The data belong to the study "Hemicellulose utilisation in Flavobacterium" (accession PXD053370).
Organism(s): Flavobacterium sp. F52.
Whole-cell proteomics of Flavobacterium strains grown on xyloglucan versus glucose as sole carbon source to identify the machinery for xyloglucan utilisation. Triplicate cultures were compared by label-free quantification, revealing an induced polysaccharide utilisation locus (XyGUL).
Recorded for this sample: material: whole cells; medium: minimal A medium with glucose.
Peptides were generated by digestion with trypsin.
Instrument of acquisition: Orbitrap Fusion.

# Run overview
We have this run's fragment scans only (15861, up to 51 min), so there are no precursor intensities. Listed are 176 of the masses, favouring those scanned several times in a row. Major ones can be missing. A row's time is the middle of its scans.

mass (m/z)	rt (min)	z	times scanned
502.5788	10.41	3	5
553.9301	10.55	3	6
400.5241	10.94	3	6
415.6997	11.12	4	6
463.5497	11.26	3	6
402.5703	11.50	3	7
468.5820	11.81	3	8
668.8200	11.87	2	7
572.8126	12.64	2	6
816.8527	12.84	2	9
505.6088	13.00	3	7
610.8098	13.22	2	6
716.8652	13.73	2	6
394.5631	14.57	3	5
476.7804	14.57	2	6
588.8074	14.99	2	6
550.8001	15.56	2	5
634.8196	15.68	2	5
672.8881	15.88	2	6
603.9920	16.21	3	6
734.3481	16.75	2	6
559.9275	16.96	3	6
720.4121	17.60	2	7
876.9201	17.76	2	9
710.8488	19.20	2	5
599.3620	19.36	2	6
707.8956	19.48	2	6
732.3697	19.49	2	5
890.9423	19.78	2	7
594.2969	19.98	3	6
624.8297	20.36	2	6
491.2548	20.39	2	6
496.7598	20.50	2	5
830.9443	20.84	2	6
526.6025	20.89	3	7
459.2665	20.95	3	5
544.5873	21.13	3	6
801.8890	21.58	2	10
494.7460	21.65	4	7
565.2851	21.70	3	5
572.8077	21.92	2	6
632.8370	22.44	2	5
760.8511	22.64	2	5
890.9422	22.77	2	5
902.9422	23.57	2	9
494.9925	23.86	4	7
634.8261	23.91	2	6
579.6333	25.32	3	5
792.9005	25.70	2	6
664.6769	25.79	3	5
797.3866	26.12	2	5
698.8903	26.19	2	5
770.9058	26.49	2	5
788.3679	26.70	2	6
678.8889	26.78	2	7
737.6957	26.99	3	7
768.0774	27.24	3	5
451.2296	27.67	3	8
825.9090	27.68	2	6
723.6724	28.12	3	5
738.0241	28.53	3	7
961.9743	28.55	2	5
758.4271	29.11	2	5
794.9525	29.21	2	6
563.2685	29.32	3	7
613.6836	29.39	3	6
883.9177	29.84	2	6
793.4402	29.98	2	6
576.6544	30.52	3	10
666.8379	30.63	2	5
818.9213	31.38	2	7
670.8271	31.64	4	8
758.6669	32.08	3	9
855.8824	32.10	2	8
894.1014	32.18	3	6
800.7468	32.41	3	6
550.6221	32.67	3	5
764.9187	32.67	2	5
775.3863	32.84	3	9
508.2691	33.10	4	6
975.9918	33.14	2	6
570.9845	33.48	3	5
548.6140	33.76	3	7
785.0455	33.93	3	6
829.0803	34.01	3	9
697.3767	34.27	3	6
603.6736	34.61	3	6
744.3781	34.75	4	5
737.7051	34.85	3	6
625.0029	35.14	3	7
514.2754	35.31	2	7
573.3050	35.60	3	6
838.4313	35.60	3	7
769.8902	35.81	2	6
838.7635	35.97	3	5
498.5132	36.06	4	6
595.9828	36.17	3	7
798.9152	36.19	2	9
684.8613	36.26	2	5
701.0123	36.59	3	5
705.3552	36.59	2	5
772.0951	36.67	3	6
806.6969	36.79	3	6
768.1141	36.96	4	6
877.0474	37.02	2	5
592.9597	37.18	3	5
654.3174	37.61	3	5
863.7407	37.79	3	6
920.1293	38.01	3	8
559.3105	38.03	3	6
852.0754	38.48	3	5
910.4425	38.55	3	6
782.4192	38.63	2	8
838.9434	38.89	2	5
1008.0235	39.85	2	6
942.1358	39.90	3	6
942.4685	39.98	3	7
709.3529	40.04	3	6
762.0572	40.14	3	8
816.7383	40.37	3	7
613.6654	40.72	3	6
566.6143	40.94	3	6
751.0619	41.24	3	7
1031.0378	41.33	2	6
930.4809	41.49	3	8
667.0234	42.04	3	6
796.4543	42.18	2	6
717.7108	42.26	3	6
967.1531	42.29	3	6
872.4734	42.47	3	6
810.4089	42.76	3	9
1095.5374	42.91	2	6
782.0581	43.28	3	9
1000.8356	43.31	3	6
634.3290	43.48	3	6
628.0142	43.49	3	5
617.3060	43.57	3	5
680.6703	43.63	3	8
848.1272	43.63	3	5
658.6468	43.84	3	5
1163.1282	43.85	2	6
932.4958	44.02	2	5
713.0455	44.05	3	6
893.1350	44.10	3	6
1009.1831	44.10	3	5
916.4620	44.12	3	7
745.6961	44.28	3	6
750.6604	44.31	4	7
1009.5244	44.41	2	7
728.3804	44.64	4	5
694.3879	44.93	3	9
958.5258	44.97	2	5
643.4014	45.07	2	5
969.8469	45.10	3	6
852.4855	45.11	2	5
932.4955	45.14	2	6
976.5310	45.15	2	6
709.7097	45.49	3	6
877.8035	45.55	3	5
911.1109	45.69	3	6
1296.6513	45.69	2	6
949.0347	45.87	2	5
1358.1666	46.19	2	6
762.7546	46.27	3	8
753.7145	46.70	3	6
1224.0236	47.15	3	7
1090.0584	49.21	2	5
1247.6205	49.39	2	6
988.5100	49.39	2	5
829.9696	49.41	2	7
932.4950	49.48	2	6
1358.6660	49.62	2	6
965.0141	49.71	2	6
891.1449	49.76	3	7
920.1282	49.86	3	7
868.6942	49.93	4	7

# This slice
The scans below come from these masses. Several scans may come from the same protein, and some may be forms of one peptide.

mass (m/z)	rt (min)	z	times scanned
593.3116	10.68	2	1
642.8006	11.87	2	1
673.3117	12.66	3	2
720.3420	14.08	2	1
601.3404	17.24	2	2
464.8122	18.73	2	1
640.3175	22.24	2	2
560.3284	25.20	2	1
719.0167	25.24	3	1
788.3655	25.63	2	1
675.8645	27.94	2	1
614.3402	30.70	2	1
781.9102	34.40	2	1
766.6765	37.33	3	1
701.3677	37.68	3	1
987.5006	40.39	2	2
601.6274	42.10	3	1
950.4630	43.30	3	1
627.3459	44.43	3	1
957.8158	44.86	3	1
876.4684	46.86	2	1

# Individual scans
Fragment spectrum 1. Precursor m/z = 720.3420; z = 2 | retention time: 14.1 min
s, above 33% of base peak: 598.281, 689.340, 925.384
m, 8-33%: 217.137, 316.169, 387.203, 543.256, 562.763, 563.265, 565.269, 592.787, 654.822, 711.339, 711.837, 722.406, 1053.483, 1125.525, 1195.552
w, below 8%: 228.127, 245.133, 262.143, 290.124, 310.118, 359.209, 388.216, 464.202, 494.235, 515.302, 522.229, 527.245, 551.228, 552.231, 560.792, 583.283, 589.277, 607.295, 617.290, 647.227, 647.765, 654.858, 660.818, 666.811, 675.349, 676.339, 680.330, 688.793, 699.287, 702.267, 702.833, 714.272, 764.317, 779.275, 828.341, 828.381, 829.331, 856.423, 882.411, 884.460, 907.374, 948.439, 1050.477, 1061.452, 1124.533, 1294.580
Peptide: MIAAKPNYSSDDK (near certain, 99%)
Source protein: Outer membrane lipoprotein Omp16 (BB050_04297, A0AAC9GK80, Flavobacterium anhuiense)
Ions assigned: 925.384: y8, 598.281: y11(2+), 711.837: p-17(2+), 316.169: b3, 654.822: y12(2+), 1195.552: y11, 711.339: p-18(2+), 387.203: b4, 217.137: a2, 1053.483: y9, 562.763: y10(2+), 1124.533: y10, 464.202: y4, 359.209: a4, 515.302: b5, 245.133: b2, 551.228: y5, 828.341: y7, 527.245: y9(2+), 907.374: y8-18, 262.143: y2, 589.277: y11-18(2+)

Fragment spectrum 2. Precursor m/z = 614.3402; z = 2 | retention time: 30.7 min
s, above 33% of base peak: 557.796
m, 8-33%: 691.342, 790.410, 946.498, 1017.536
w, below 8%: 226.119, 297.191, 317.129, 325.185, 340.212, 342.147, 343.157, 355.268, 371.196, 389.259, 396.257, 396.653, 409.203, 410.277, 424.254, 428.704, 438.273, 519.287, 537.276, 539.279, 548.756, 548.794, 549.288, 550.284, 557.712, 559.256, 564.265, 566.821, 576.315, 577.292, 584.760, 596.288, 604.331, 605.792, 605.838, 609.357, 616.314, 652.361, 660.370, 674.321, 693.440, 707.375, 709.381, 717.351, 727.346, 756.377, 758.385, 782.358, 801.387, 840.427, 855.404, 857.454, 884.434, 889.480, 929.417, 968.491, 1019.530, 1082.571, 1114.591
Peptide: IPAGVVDGMQLK (near certain, 99%)
Source protein: Chaperone protein DnaJ (dnaJ, A0A444W497, Flavobacterium anhuiense)
Ions assigned: 557.796: y11(2+), 790.410: y7, 1017.536: y10, 946.498: y9, 691.342: y6, 576.315: y5, 325.185: internal PAGV, 889.480: y8, 1114.591: y11, 539.279: internal PAGVVD, 548.794: y11-18(2+), 968.491: b10, 226.119: internal PAG, 438.273: b5, 549.288: y11-17(2+), 424.254: internal PAGVV, 410.277: a5, 674.321: y6-17, 652.361: b7, 709.381: b8, 519.287: y4, 840.427: b9, 317.129: internal GMQ

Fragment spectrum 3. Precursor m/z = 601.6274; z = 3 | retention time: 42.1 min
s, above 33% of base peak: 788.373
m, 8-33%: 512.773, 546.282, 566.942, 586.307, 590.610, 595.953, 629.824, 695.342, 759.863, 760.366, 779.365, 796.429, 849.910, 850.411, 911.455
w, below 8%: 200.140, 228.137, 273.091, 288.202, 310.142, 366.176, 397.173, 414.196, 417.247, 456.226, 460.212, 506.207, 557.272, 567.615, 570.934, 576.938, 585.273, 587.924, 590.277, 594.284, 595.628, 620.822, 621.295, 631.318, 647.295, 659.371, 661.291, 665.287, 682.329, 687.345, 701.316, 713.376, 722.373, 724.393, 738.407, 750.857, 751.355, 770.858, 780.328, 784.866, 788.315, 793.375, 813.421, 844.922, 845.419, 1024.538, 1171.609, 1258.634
Peptide: NLGEMSFLDHLEELR (near certain, 99%)
Source protein: Sec-independent protein translocase protein TatC (tatC, A0A444VVU6, Flavobacterium anhuiense)
Ions assigned: 788.373: y13(2+), 695.342: y11(2+), 629.824: y10(2+), 586.307: y9(2+), 760.366: y12(2+)+i, 911.455: y7, 796.429: y6, 546.282: y4, 595.953: p-17(3+), 759.863: y12(2+), 512.773: y8(2+), 779.365: y13-18(2+), 659.371: y5, 845.419: y14(2+)+i, 844.922: y14(2+), 1024.538: y8, 751.355: y12-17(2+), 456.226: y7(2+), 620.822: y10-18(2+), 397.173: b4-17, 750.857: y12-18(2+), 288.202: y2, 1171.609: y9, 414.196: b4, 417.247: y3, 595.628: p-18(3+), 1258.634: y10, 200.140: a2, 366.176: internal LDH

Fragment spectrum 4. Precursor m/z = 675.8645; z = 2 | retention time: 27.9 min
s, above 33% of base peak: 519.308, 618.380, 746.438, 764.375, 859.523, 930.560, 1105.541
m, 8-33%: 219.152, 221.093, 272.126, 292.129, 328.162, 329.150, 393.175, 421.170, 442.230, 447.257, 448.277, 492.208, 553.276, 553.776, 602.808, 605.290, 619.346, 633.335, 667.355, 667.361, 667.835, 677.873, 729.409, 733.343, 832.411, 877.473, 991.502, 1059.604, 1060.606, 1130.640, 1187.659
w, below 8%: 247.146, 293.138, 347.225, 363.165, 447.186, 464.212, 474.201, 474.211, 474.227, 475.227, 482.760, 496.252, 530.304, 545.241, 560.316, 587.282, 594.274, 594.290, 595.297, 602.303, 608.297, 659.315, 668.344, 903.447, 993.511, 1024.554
Peptide: YGAEALQVATTVK (near certain, 99%)
Source protein: Conserved hypothetical integral membrane protein (SAMN02927916_2054, A0ABY0LNI0, Flavobacterium anhuiense)
Ions assigned: 746.438: y7, 859.523: y8, 930.560: y9, 618.380: y6, 519.308: y5, 1105.541: b11, 421.170: b4, 292.129: b3, 492.208: b5, 1060.606: y10+i, 1059.604: y10, 605.290: b6, 729.409: y7-17, 448.277: y4, 272.126: internal AEA, 221.093: b2, 393.175: a4, 667.355: p-17(2+), 733.343: b7, 832.411: b8, 1187.659: y12, 442.230: internal EALQ, 1130.640: y11, 464.212: a5, 474.201: b5-18, 530.304: y10(2+), 587.282: b6-18, 347.225: y3, 903.447: b9
Likely co-fragmented peptide: FVNNLMWDGKK (2+), giving 247.146: b2, 447.257: y4, 475.227: b4, 633.335: y5, 764.375: y6, 991.502: y8

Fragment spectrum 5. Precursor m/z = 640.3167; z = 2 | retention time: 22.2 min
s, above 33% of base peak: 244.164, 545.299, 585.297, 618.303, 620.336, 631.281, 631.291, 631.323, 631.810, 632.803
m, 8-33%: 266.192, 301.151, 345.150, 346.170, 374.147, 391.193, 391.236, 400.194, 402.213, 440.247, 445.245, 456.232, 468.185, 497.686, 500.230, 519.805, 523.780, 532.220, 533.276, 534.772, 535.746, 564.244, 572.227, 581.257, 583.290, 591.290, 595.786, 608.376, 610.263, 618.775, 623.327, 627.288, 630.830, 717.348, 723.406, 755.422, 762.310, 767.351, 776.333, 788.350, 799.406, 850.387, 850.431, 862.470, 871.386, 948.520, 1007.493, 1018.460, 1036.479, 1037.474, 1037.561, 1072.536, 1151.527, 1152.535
Peptide: KDWTEQTFPK (near certain, 99%)
Ions assigned: 631.810: p-17(2+), 631.323: p-18(2+), 244.164: y2, 620.336: y5, 391.236: y3, 850.431: y7, 1037.474: b8+i, 1036.479: b8, 788.350: b6, 1018.460: b8-18, 871.386: b7-18, 402.213: a3, 1151.527: y9

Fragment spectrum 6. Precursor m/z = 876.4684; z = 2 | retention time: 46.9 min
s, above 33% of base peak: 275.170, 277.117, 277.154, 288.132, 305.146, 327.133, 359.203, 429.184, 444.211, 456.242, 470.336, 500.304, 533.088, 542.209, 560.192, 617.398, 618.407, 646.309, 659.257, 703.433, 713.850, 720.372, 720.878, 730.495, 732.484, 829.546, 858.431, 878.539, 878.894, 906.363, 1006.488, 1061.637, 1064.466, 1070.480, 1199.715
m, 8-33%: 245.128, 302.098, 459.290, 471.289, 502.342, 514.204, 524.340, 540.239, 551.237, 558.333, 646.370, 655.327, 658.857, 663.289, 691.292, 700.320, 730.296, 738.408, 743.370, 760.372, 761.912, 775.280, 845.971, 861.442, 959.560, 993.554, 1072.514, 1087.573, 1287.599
Peptide: EFEGDITMVIFPLLK (very likely, 90%)
Source protein: Arginine--tRNA ligase (argS, A0AAC9D229, Flavobacterium anhuiense)
Ions assigned: 829.546: y7, 470.336: y4, 560.192: b5-18, 617.398: y5, 730.495: y6, 1061.637: y9, 277.117: b2, 738.408: y13(2+), 302.098: internal EGD, 691.292: b6

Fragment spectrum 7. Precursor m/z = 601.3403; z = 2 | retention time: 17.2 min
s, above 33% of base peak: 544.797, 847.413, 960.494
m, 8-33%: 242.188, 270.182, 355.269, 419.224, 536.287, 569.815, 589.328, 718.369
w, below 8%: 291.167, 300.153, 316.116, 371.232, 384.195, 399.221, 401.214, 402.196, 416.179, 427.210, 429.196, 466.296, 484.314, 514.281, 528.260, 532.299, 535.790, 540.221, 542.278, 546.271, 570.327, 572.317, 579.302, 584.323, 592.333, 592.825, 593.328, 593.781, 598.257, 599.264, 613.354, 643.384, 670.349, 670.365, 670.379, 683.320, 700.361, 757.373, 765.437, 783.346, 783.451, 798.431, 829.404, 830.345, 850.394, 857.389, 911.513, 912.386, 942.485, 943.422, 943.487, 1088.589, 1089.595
Peptide: IKLEEGIQSGK (near certain, 99%)
Source protein: Chaperone protein DnaJ (dnaJ, A0A444W497, Flavobacterium anhuiense)
Ions assigned: 960.494: y9, 544.797: y10(2+), 847.413: y8, 718.369: y7, 589.328: y6, 355.269: b3, 419.224: y4, 536.287: y10-17(2+), 242.188: b2, 592.333: p-18(2+), 593.328: p-17(2+)+i, 291.167: y3, 592.825: p-17(2+), 402.196: y4-17, 535.790: y10-18(2+), 829.404: y8-18, 1089.595: y10+i, 1088.589: y10, 911.513: b8, 401.214: y4-18, 429.196: internal LEEG, 700.361: y7-18, 613.354: b5, 532.299: y5, 484.314: b4, 670.379: b6, 942.485: y9-18, 783.451: b7, 300.153: internal EGI, 765.437: b7-18, 466.296: b4-18

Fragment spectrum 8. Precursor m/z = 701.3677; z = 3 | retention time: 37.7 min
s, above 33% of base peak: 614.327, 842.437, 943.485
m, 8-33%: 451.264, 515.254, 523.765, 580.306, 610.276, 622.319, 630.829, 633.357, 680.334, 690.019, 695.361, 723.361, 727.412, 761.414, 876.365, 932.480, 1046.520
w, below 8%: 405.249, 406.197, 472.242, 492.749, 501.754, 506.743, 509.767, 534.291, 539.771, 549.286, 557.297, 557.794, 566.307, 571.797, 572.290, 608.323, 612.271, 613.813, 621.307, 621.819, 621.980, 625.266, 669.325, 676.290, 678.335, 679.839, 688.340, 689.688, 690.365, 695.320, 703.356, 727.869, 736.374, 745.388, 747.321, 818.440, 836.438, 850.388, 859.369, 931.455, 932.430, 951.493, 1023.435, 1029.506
Peptide: KLYEVQGNNLTDIYYLR (near certain, 99%)
Source protein: Outer membrane lipoprotein Omp16 (BB050_04297, A0AAC9GK80, Flavobacterium anhuiense)
Ions assigned: 943.485: y7, 614.327: y4, 842.437: y6, 580.306: b10(2+), 523.765: b9(2+), 727.412: y5, 695.361: p-18(3+), 1046.520: b9, 633.357: b5, 761.414: b6, 932.480: b8, 622.319: b11-17(2+), 630.829: b11(2+), 451.264: y3, 515.254: b9-17(2+), 405.249: b3, 688.340: b12(2+), 818.440: b7, 534.291: b4, 472.242: y7(2+), 621.819: b11-18(2+), 571.797: b10-17(2+), 736.374: b13-17(2+), 406.197: internal LYE

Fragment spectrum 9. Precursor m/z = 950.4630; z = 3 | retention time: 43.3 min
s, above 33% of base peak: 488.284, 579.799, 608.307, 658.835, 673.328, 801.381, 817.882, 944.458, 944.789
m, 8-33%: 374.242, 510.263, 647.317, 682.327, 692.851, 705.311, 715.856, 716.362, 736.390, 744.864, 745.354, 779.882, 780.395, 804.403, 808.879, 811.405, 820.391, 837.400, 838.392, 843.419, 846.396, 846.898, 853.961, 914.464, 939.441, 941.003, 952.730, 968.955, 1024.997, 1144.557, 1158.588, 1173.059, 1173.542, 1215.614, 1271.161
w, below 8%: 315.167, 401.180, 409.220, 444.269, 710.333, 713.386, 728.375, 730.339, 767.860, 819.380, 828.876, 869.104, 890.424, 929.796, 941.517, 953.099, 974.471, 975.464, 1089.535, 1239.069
Peptide: ILFNPEESVDFAGNTGPFIQYTYAR (near certain, 99%)
Source protein: Arginine--tRNA ligase (argS, A0AAC9D229, Flavobacterium anhuiense)
Ions assigned: 944.789: p-17(3+), 579.799: y9(2+), 801.381: y6, 944.458: p-18(3+), 608.307: y10(2+), 658.835: y11(2+), 488.284: b4, 673.328: y5, 1215.614: y10, 914.464: y7, 843.419: b7, 1158.588: y9, 779.882: y14(2+), 716.362: y12(2+)+i, 510.263: y4, 374.242: b3, 715.856: y12(2+), 1144.557: b10, 409.220: y3

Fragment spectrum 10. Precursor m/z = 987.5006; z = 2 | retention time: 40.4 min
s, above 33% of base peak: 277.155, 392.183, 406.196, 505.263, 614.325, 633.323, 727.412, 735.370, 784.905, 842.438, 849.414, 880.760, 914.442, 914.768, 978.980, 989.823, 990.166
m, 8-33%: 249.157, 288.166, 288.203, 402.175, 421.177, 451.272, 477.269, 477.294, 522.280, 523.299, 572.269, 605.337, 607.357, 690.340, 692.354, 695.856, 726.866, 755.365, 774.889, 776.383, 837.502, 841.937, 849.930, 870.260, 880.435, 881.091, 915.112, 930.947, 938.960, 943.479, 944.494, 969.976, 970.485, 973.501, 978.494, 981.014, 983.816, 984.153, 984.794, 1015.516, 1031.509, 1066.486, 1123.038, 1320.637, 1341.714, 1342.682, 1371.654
Compared with scan 8, the neutral mass is about 128.09 Da lighter. Recurring here: that scan's y3, y4, y5, y6 and y7. Moved by the same mass: scan 8's b3 to 277.155 (b2 here), b4 to 406.196 (b3 here), b5 to 505.263 (b4 here), b6 to 633.323 (b5 here), b7 to 690.340 (b6 here).
Peptide: LYEVQGNNLTDIYYLR (near certain, 99%)
Source protein: Outer membrane lipoprotein Omp16 (BB050_04297, A0AAC9GK80, Flavobacterium anhuiense)
Ions assigned: 633.323: b5, 614.325: y4, 406.196: b3, 978.980: p-17(2+), 505.263: b4, 735.370: y12(2+), 842.438: y6, 849.414: y14(2+), 784.905: y13(2+), 277.155: b2, 392.183: internal YEV, 727.412: y5, 451.272: y3, 1031.509: b9, 943.479: y7, 1342.682: b12-18, 978.494: p-18(2+), 249.157: a2, 776.383: y13-17(2+), 477.269: a4, 690.340: b6, 930.947: y15(2+), 288.203: y2, 726.866: y12-17(2+)

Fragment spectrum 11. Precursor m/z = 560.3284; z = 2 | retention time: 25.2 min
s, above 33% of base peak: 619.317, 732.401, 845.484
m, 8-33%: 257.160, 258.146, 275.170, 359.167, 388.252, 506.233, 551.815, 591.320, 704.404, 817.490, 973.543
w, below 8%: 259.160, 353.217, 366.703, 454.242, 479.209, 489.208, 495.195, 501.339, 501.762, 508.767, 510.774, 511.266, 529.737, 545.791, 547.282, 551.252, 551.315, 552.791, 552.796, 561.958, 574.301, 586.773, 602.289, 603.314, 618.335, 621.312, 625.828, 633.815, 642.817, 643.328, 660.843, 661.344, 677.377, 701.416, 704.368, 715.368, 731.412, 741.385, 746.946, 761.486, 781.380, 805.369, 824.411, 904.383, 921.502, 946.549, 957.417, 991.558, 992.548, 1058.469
Peptide: RSDFIIIQK (near certain, 99%)
Source protein: Outer membrane lipoprotein Omp16 (BB050_04297, A0AAC9GK80, Flavobacterium anhuiense)
Ions assigned: 732.401: b6, 845.484: b7, 619.317: b5, 551.815: p-17(2+), 817.490: a7, 704.404: a6, 973.543: b8, 506.233: b4, 258.146: y2-17, 275.170: y2, 388.252: y3, 359.167: b3, 591.320: a5, 257.160: y2-18, 602.289: b5-17, 715.368: b6-17, 366.703: b6(2+), 501.339: y4, 489.208: b4-17, 761.486: y6

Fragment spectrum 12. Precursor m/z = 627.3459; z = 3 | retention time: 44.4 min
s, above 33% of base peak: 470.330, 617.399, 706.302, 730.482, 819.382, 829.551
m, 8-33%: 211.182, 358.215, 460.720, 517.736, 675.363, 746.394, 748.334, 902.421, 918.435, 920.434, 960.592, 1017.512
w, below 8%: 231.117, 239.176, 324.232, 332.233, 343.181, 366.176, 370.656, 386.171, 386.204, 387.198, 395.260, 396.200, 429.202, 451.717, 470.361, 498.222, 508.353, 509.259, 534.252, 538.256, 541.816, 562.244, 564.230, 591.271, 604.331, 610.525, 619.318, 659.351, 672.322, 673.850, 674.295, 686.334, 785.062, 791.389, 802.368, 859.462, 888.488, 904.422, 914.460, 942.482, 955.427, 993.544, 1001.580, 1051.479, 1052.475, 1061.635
Against scan 6, this peptide measures about 128.09 Da heavier. Recurring here: that scan's y4, y5, y6, y7 and y9. Moved by the same mass: scan 6's b6 to 819.382 (b7 here).
Peptide: KEFEGDITMVIFPLLK (near certain, 99%)
Source protein: Arginine--tRNA ligase (argS, A0AAC9D229, Flavobacterium anhuiense)
Ions assigned: 730.482: y6, 829.551: y7, 706.302: b6, 617.399: y5, 470.330: y4, 819.382: b7, 920.434: b8, 902.421: b8-18, 960.592: y8, 460.720: b8(2+), 1052.475: b9+i, 534.252: b4, 1051.479: b9, 591.271: b5, 451.717: b8-18(2+), 791.389: a7, 387.198: b3-18, 1061.635: y9, 231.117: internal MV

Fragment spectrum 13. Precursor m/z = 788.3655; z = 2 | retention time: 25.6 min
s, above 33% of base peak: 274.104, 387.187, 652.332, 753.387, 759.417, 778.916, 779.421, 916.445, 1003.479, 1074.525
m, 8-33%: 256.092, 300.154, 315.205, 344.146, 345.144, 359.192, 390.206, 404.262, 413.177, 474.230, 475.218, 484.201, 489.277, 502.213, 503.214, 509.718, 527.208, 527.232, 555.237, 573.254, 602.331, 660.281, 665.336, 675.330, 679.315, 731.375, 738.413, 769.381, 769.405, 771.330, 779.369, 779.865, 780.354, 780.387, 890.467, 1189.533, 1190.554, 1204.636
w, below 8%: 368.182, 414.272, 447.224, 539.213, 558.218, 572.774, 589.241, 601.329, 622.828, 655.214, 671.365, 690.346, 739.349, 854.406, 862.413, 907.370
Peptide: ASDLDASYTYVNTR (near certain, 99%)
Source protein: TonB C-terminal domain-containing protein (BB050_00953, A0AAC9GH49, Flavobacterium anhuiense)
Ions assigned: 1003.479: y8, 753.387: y6, 916.445: y7, 387.187: b4, 274.104: b3, 652.332: y5, 1074.525: y9, 502.213: b5, 256.092: b3-18, 489.277: y4, 573.254: b6, 1189.533: y10, 344.146: internal DLD, 484.201: b5-18, 779.865: p-17(2+), 359.192: a4, 660.281: b7, 555.237: b6-18, 390.206: y3, 779.369: p-18(2+), 300.154: internal LDA

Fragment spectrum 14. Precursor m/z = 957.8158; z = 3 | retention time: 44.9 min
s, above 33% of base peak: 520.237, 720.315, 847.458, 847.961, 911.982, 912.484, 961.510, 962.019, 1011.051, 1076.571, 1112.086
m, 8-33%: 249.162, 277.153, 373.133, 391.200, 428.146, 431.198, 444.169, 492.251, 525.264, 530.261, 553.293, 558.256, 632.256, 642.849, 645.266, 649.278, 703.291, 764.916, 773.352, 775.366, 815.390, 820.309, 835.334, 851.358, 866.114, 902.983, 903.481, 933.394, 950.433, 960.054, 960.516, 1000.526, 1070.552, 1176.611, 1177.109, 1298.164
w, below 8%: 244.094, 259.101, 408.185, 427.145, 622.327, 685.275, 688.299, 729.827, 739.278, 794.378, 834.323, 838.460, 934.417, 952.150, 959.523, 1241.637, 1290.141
Peptide: LYNEEAMVVEPAGALTIAALDFYKDK (near certain, 99%)
Source protein: L-threonine dehydratase (ilvA, A0AAC9D1E6, Flavobacterium anhuiense)
Ions assigned: 847.961: y16(2+)+i, 962.019: y18(2+)+i, 1011.051: y19(2+), 847.458: y16(2+), 912.484: y17(2+)+i, 520.237: b4, 1076.571: y20(2+), 961.510: y18(2+), 1112.086: y21(2+), 720.315: b6, 911.982: y17(2+), 851.358: b7, 249.162: a2, 373.133: internal NEE, 444.169: internal NEEA, 649.278: b5, 391.200: b3, 950.433: b8, 277.153: b2, 1070.552: y9, 933.394: b8-17, 632.256: b5-17, 903.481: y17-17(2+), 703.291: b6-17, 642.849: y11(2+), 553.293: y4, 815.390: y6, 1298.164: y24(2+), 1176.611: y22(2+), 902.983: y17-18(2+), 834.323: b7-17, 838.460: y16-18(2+), 244.094: internal NE, 952.150: p-17(3+)

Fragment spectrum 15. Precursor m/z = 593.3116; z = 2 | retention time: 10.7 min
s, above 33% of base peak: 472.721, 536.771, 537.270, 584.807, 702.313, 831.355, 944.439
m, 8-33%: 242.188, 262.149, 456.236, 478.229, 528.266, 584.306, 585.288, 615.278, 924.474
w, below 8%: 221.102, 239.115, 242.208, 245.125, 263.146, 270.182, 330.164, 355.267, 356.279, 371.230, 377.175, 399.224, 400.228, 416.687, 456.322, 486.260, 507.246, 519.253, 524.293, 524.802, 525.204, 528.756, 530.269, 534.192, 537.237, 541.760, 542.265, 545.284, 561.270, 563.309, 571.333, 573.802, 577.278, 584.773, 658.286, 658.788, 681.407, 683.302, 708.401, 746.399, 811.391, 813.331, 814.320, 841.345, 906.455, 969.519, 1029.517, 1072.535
Peptide: IKIESHTDSR (near certain, 99%)
Source protein: Outer membrane lipoprotein Omp16 (BB050_04297, A0AAC9GK80, Flavobacterium anhuiense)
Ions assigned: 944.439: y8, 831.355: y7, 702.313: y6, 537.270: y9(2+)+i, 472.721: y8(2+), 536.771: y9(2+), 584.807: p-17(2+), 262.149: y2, 584.306: p-18(2+), 924.474: b8, 615.278: y5, 478.229: y4, 242.188: b2, 355.267: b3, 377.175: y3, 221.102: internal HT-18, 1072.535: y9, 371.230: internal KIE, 245.125: y2-17, 708.401: b6, 330.164: internal IES, 814.320: y7-17, 239.115: internal HT, 906.455: b8-18

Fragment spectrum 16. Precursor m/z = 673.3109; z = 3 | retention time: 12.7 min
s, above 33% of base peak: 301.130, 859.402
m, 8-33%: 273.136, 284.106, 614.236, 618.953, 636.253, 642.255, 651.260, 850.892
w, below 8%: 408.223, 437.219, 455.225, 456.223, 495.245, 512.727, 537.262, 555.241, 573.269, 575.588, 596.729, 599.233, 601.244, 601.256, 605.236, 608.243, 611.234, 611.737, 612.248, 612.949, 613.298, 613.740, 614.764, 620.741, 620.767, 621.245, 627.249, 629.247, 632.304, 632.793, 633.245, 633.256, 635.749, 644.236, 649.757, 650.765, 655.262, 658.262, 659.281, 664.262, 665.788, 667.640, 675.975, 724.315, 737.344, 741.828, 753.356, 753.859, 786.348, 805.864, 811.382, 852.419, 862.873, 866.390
Peptide: YHPDKNPGDKEAEENFK (near certain, 99%)
Source protein: Chaperone protein DnaJ (dnaJ, A0A444W497, Flavobacterium anhuiense)
Ions assigned: 859.402: y15(2+), 301.130: b2, 618.953: y16(3+), 850.892: y15-17(2+), 273.136: a2, 455.225: internal PDKN, 753.859: y13(2+)+i, 537.262: y4, 866.390: y7, 512.727: b9(2+), 667.640: p-17(3+), 753.356: y13(2+), 632.304: y11(2+), 737.344: y6, 573.269: y15(3+), 632.793: b11-17(2+), 408.223: y3, 862.873: b15(2+), 805.864: b14(2+)

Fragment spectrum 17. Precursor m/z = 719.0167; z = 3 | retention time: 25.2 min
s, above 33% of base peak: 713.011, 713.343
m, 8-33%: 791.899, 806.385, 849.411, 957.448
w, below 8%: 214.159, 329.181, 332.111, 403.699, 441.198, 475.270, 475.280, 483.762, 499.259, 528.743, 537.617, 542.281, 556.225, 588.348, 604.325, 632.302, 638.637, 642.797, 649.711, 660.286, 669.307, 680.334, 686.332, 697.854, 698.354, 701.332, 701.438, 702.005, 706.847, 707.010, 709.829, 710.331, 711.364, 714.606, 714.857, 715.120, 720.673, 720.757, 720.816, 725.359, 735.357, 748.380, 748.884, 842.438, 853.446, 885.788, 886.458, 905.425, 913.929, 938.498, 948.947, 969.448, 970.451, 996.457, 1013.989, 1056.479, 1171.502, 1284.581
Peptide: QISEDLGKLDSYSDEEKAK (near certain, 99%)
Source protein: Arginine--tRNA ligase (argS, A0AAC9D229, Flavobacterium anhuiense)
Ions assigned: 713.343: p-17(3+), 713.011: p-18(3+), 957.448: y17(2+), 806.385: y7, 849.411: y15(2+), 791.899: y14(2+), 735.357: y13(2+), 556.225: b5-17, 638.637: y17(3+), 913.929: y16(2+), 642.797: y11(2+), 528.743: y9(2+), 969.448: y8, 706.847: y12(2+), 329.181: b3, 1056.479: y9, 1171.502: y10, 686.332: b6, 1013.989: y18(2+), 905.425: y16-17(2+), 669.307: b6-17, 483.762: b9-18(2+), 1284.581: y11, 604.325: y5, 710.331: b13-17(2+), 475.280: y4, 403.699: y7(2+), 996.457: b18-17(2+), 441.198: b4-17

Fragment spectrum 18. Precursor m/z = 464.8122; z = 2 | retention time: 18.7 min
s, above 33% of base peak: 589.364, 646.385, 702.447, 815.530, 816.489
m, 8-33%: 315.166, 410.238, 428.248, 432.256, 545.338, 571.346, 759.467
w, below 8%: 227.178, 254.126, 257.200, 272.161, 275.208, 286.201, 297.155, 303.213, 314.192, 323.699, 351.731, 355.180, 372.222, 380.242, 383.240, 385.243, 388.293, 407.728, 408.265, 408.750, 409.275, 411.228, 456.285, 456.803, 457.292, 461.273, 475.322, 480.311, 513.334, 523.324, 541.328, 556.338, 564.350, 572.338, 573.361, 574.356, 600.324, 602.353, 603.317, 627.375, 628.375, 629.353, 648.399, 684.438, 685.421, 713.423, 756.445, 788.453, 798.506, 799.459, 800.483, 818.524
Peptide: ILINSLKK (very likely, 95%)
Source protein: Isoprenyl transferase (NU08_4048, A0A444VTH8, Flavobacterium anhuiense)
Ions assigned: 702.447: y6, 815.530: y7, 589.364: y5, 315.166: internal INS, 571.346: y5-18, 428.248: internal LINS, 572.338: y5-17, 275.208: y2, 475.322: y4, 685.421: y6-17, 408.265: y7(2+), 798.506: y7-17, 297.155: internal INS-18, 684.438: y6-18, 523.324: b5-18, 388.293: y3, 227.178: b2, 513.334: a5, 541.328: b5, 383.240: b7-17(2+), 351.731: y6(2+)

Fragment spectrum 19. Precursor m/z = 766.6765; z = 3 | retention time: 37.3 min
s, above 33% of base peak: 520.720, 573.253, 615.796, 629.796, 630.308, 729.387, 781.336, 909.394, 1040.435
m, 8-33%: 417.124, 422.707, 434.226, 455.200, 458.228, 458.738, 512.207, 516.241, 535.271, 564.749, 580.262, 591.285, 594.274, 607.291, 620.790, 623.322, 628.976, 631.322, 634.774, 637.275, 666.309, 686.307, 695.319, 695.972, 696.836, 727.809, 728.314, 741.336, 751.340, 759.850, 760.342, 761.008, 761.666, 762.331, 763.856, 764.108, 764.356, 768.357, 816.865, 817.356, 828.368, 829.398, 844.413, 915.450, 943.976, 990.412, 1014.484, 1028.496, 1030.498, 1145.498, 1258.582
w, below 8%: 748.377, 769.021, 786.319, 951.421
Peptide: SREGTVVDADDLMQDMTDTAK (near certain, 99%)
Source protein: Arginine--tRNA ligase (argS, A0AAC9D229, Flavobacterium anhuiense)
Ions assigned: 781.336: y7, 909.394: y8, 629.796: b12(2+), 1040.435: y9, 573.253: b11(2+), 729.387: b7, 520.720: y9(2+), 1145.498: b11, 666.309: y6, 535.271: y5, 844.413: b8, 422.707: b8(2+), 761.008: p-17(3+), 695.319: b13(2+), 455.200: y8(2+), 915.450: b9, 620.790: b12-18(2+), 417.124: internal DADD, 990.412: b18(2+), 816.865: b15(2+), 1258.582: b12, 434.226: y4, 686.307: b13-18(2+), 458.228: b9(2+), 512.207: y9-17(2+), 634.774: y11(2+), 728.314: y13(2+)+i, 727.809: y13(2+), 564.749: b11-17(2+)

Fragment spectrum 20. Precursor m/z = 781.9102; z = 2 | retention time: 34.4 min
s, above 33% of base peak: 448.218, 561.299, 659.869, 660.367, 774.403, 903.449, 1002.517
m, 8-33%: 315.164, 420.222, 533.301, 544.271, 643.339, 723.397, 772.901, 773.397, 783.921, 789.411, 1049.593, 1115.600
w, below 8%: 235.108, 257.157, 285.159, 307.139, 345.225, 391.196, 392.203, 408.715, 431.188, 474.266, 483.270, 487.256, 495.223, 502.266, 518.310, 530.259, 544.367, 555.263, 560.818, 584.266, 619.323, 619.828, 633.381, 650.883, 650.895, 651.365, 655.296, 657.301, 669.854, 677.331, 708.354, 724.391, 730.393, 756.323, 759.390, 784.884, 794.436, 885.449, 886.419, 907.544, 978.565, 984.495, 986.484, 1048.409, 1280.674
Peptide: IGNYLVENVSEVAR (near certain, 99%)
Source protein: Arginine--tRNA ligase (argS, A0AAC9D229, Flavobacterium anhuiense)
Ions assigned: 903.449: b8, 660.367: b6, 1002.517: b9, 561.299: b5, 448.218: b4, 774.403: y7, 420.222: a4, 773.397: p-17(2+), 1115.600: y10, 772.901: p-18(2+), 544.271: b5-17, 643.339: b6-17, 789.411: b7, 285.159: b3, 431.188: b4-17, 474.266: y4, 391.196: internal NYL, 885.449: b8-18, 345.225: y3, 984.495: b9-18, 886.419: b8-17, 257.157: a3

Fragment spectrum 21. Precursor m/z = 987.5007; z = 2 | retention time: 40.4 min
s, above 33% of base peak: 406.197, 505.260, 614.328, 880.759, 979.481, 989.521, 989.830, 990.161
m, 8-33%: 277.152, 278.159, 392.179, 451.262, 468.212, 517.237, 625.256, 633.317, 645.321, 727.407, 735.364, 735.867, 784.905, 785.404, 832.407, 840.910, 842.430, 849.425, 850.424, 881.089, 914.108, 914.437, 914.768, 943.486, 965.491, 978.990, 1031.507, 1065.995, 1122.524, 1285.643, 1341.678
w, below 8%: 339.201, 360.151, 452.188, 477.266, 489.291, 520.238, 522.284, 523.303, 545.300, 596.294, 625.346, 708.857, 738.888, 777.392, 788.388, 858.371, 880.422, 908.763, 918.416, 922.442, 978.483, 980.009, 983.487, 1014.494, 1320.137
Same precursor as scan 10 and at about the same time. Shared peaks include that scan's y3, y4, y5, y6, y7, y12(2+), y13(2+) and y14(2+).
Peptide: LYEVQGNNLTDIYYLR (near certain, 99%)
Source protein: Outer membrane lipoprotein Omp16 (BB050_04297, A0AAC9GK80, Flavobacterium anhuiense)
Ions assigned: 406.197: b3, 614.328: y4, 505.260: b4, 943.486: y7, 735.867: y12(2+)+i, 842.430: y6, 978.990: p-17(2+), 735.364: y12(2+), 451.262: y3, 785.404: y13(2+)+i, 633.317: b5, 784.905: y13(2+), 849.425: y14(2+), 727.407: y5, 277.152: b2, 840.910: y14-17(2+), 1341.678: y11, 1031.507: b9, 392.179: internal YEV, 918.416: b8, 520.238: internal YEVQ, 922.442: y15-17(2+), 477.266: a4, 978.483: p-18(2+), 1014.494: b9-17

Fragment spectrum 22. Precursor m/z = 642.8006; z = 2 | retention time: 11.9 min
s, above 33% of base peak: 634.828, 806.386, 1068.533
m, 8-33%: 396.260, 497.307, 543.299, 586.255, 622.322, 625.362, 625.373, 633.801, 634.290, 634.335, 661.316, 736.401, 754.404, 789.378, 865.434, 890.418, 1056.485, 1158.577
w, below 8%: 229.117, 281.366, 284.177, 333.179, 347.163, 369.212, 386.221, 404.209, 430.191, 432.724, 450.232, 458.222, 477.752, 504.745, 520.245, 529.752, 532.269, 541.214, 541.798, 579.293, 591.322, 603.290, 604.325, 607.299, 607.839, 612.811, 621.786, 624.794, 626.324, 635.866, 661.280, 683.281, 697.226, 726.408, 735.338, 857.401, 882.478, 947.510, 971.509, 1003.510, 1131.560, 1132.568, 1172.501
Against scan 17, the neutral mass is about 870.44 Da lighter. Recurring here: scan 17's y5, y7 and y9.
Peptide: LDSYSDEEKAK (very likely, 90%)
Source protein: Arginine--tRNA ligase (argS, A0AAC9D229, Flavobacterium anhuiense)
Ions assigned: 806.386: y7, 586.255: y10(2+), 1056.485: y9, 633.801: p-18(2+), 634.290: p-17(2+), 604.325: y5, 229.117: b2, 458.222: internal EEKA

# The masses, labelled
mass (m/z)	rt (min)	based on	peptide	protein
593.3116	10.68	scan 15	IKIESHTDSR	Outer membrane lipoprotein Omp16 (A0AAC9GK80)
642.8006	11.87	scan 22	LDSYSDEEKAK	argS
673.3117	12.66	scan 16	YHPDKNPGDKEAEENFK	dnaJ
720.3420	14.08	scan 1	MIAAKPNYSSDDK	Outer membrane lipoprotein Omp16 (A0AAC9GK80)
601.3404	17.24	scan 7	IKLEEGIQSGK	dnaJ
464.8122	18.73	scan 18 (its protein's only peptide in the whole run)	ILINSLKK	Isoprenyl transferase (A0A444VTH8) (rests on one peptide)
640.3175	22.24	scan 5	KDWTEQTFPK	-
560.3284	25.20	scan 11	RSDFIIIQK	Outer membrane lipoprotein Omp16 (A0AAC9GK80)
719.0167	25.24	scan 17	QISEDLGKLDSYSDEEKAK	argS
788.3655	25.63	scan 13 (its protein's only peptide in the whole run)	ASDLDASYTYVNTR	TonB C-terminal domain-containing protein (A0AAC9GH49) (rests on one peptide)
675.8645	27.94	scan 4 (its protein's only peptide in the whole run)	YGAEALQVATTVK	Conserved hypothetical integral membrane protein (A0ABY0LNI0) (rests on one peptide)
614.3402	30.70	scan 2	IPAGVVDGMQLK	dnaJ
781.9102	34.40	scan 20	IGNYLVENVSEVAR	argS
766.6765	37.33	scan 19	SREGTVVDADDLMQDMTDTAK	argS
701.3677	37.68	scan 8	KLYEVQGNNLTDIYYLR	Outer membrane lipoprotein Omp16 (A0AAC9GK80)
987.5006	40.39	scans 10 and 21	LYEVQGNNLTDIYYLR	Outer membrane lipoprotein Omp16 (A0AAC9GK80)
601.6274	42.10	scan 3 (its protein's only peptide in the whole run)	NLGEMSFLDHLEELR	tatC (rests on one peptide)
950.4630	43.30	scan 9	ILFNPEESVDFAGNTGPFIQYTYAR	argS
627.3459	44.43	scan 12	KEFEGDITMVIFPLLK	argS
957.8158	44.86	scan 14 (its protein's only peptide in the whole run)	LYNEEAMVVEPAGALTIAALDFYKDK	ilvA (rests on one peptide)
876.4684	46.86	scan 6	EFEGDITMVIFPLLK	argS

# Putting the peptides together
- Scans 1, 8, 10, 11, 15 and 21: 5 peptides of Outer membrane lipoprotein Omp16 (BB050_04297, A0AAC9GK80, Flavobacterium anhuiense). These scans cover residues 79-95, 482-494, 566-575 and 637-645 of its 645 residues.
- Scans 2, 7 and 16: 3 peptides of Chaperone protein DnaJ (dnaJ, A0A444W497, Flavobacterium anhuiense). These scans cover residues 31-47, 214-225 and 289-299 of its 368 residues.
- Scans 6, 9, 12, 17, 19, 20 and 22: 7 peptides of Arginine--tRNA ligase (argS, A0AAC9D229, Flavobacterium anhuiense). These scans cover residues 33-48, 61-74, 397-436 and 459-483 of its 592 residues.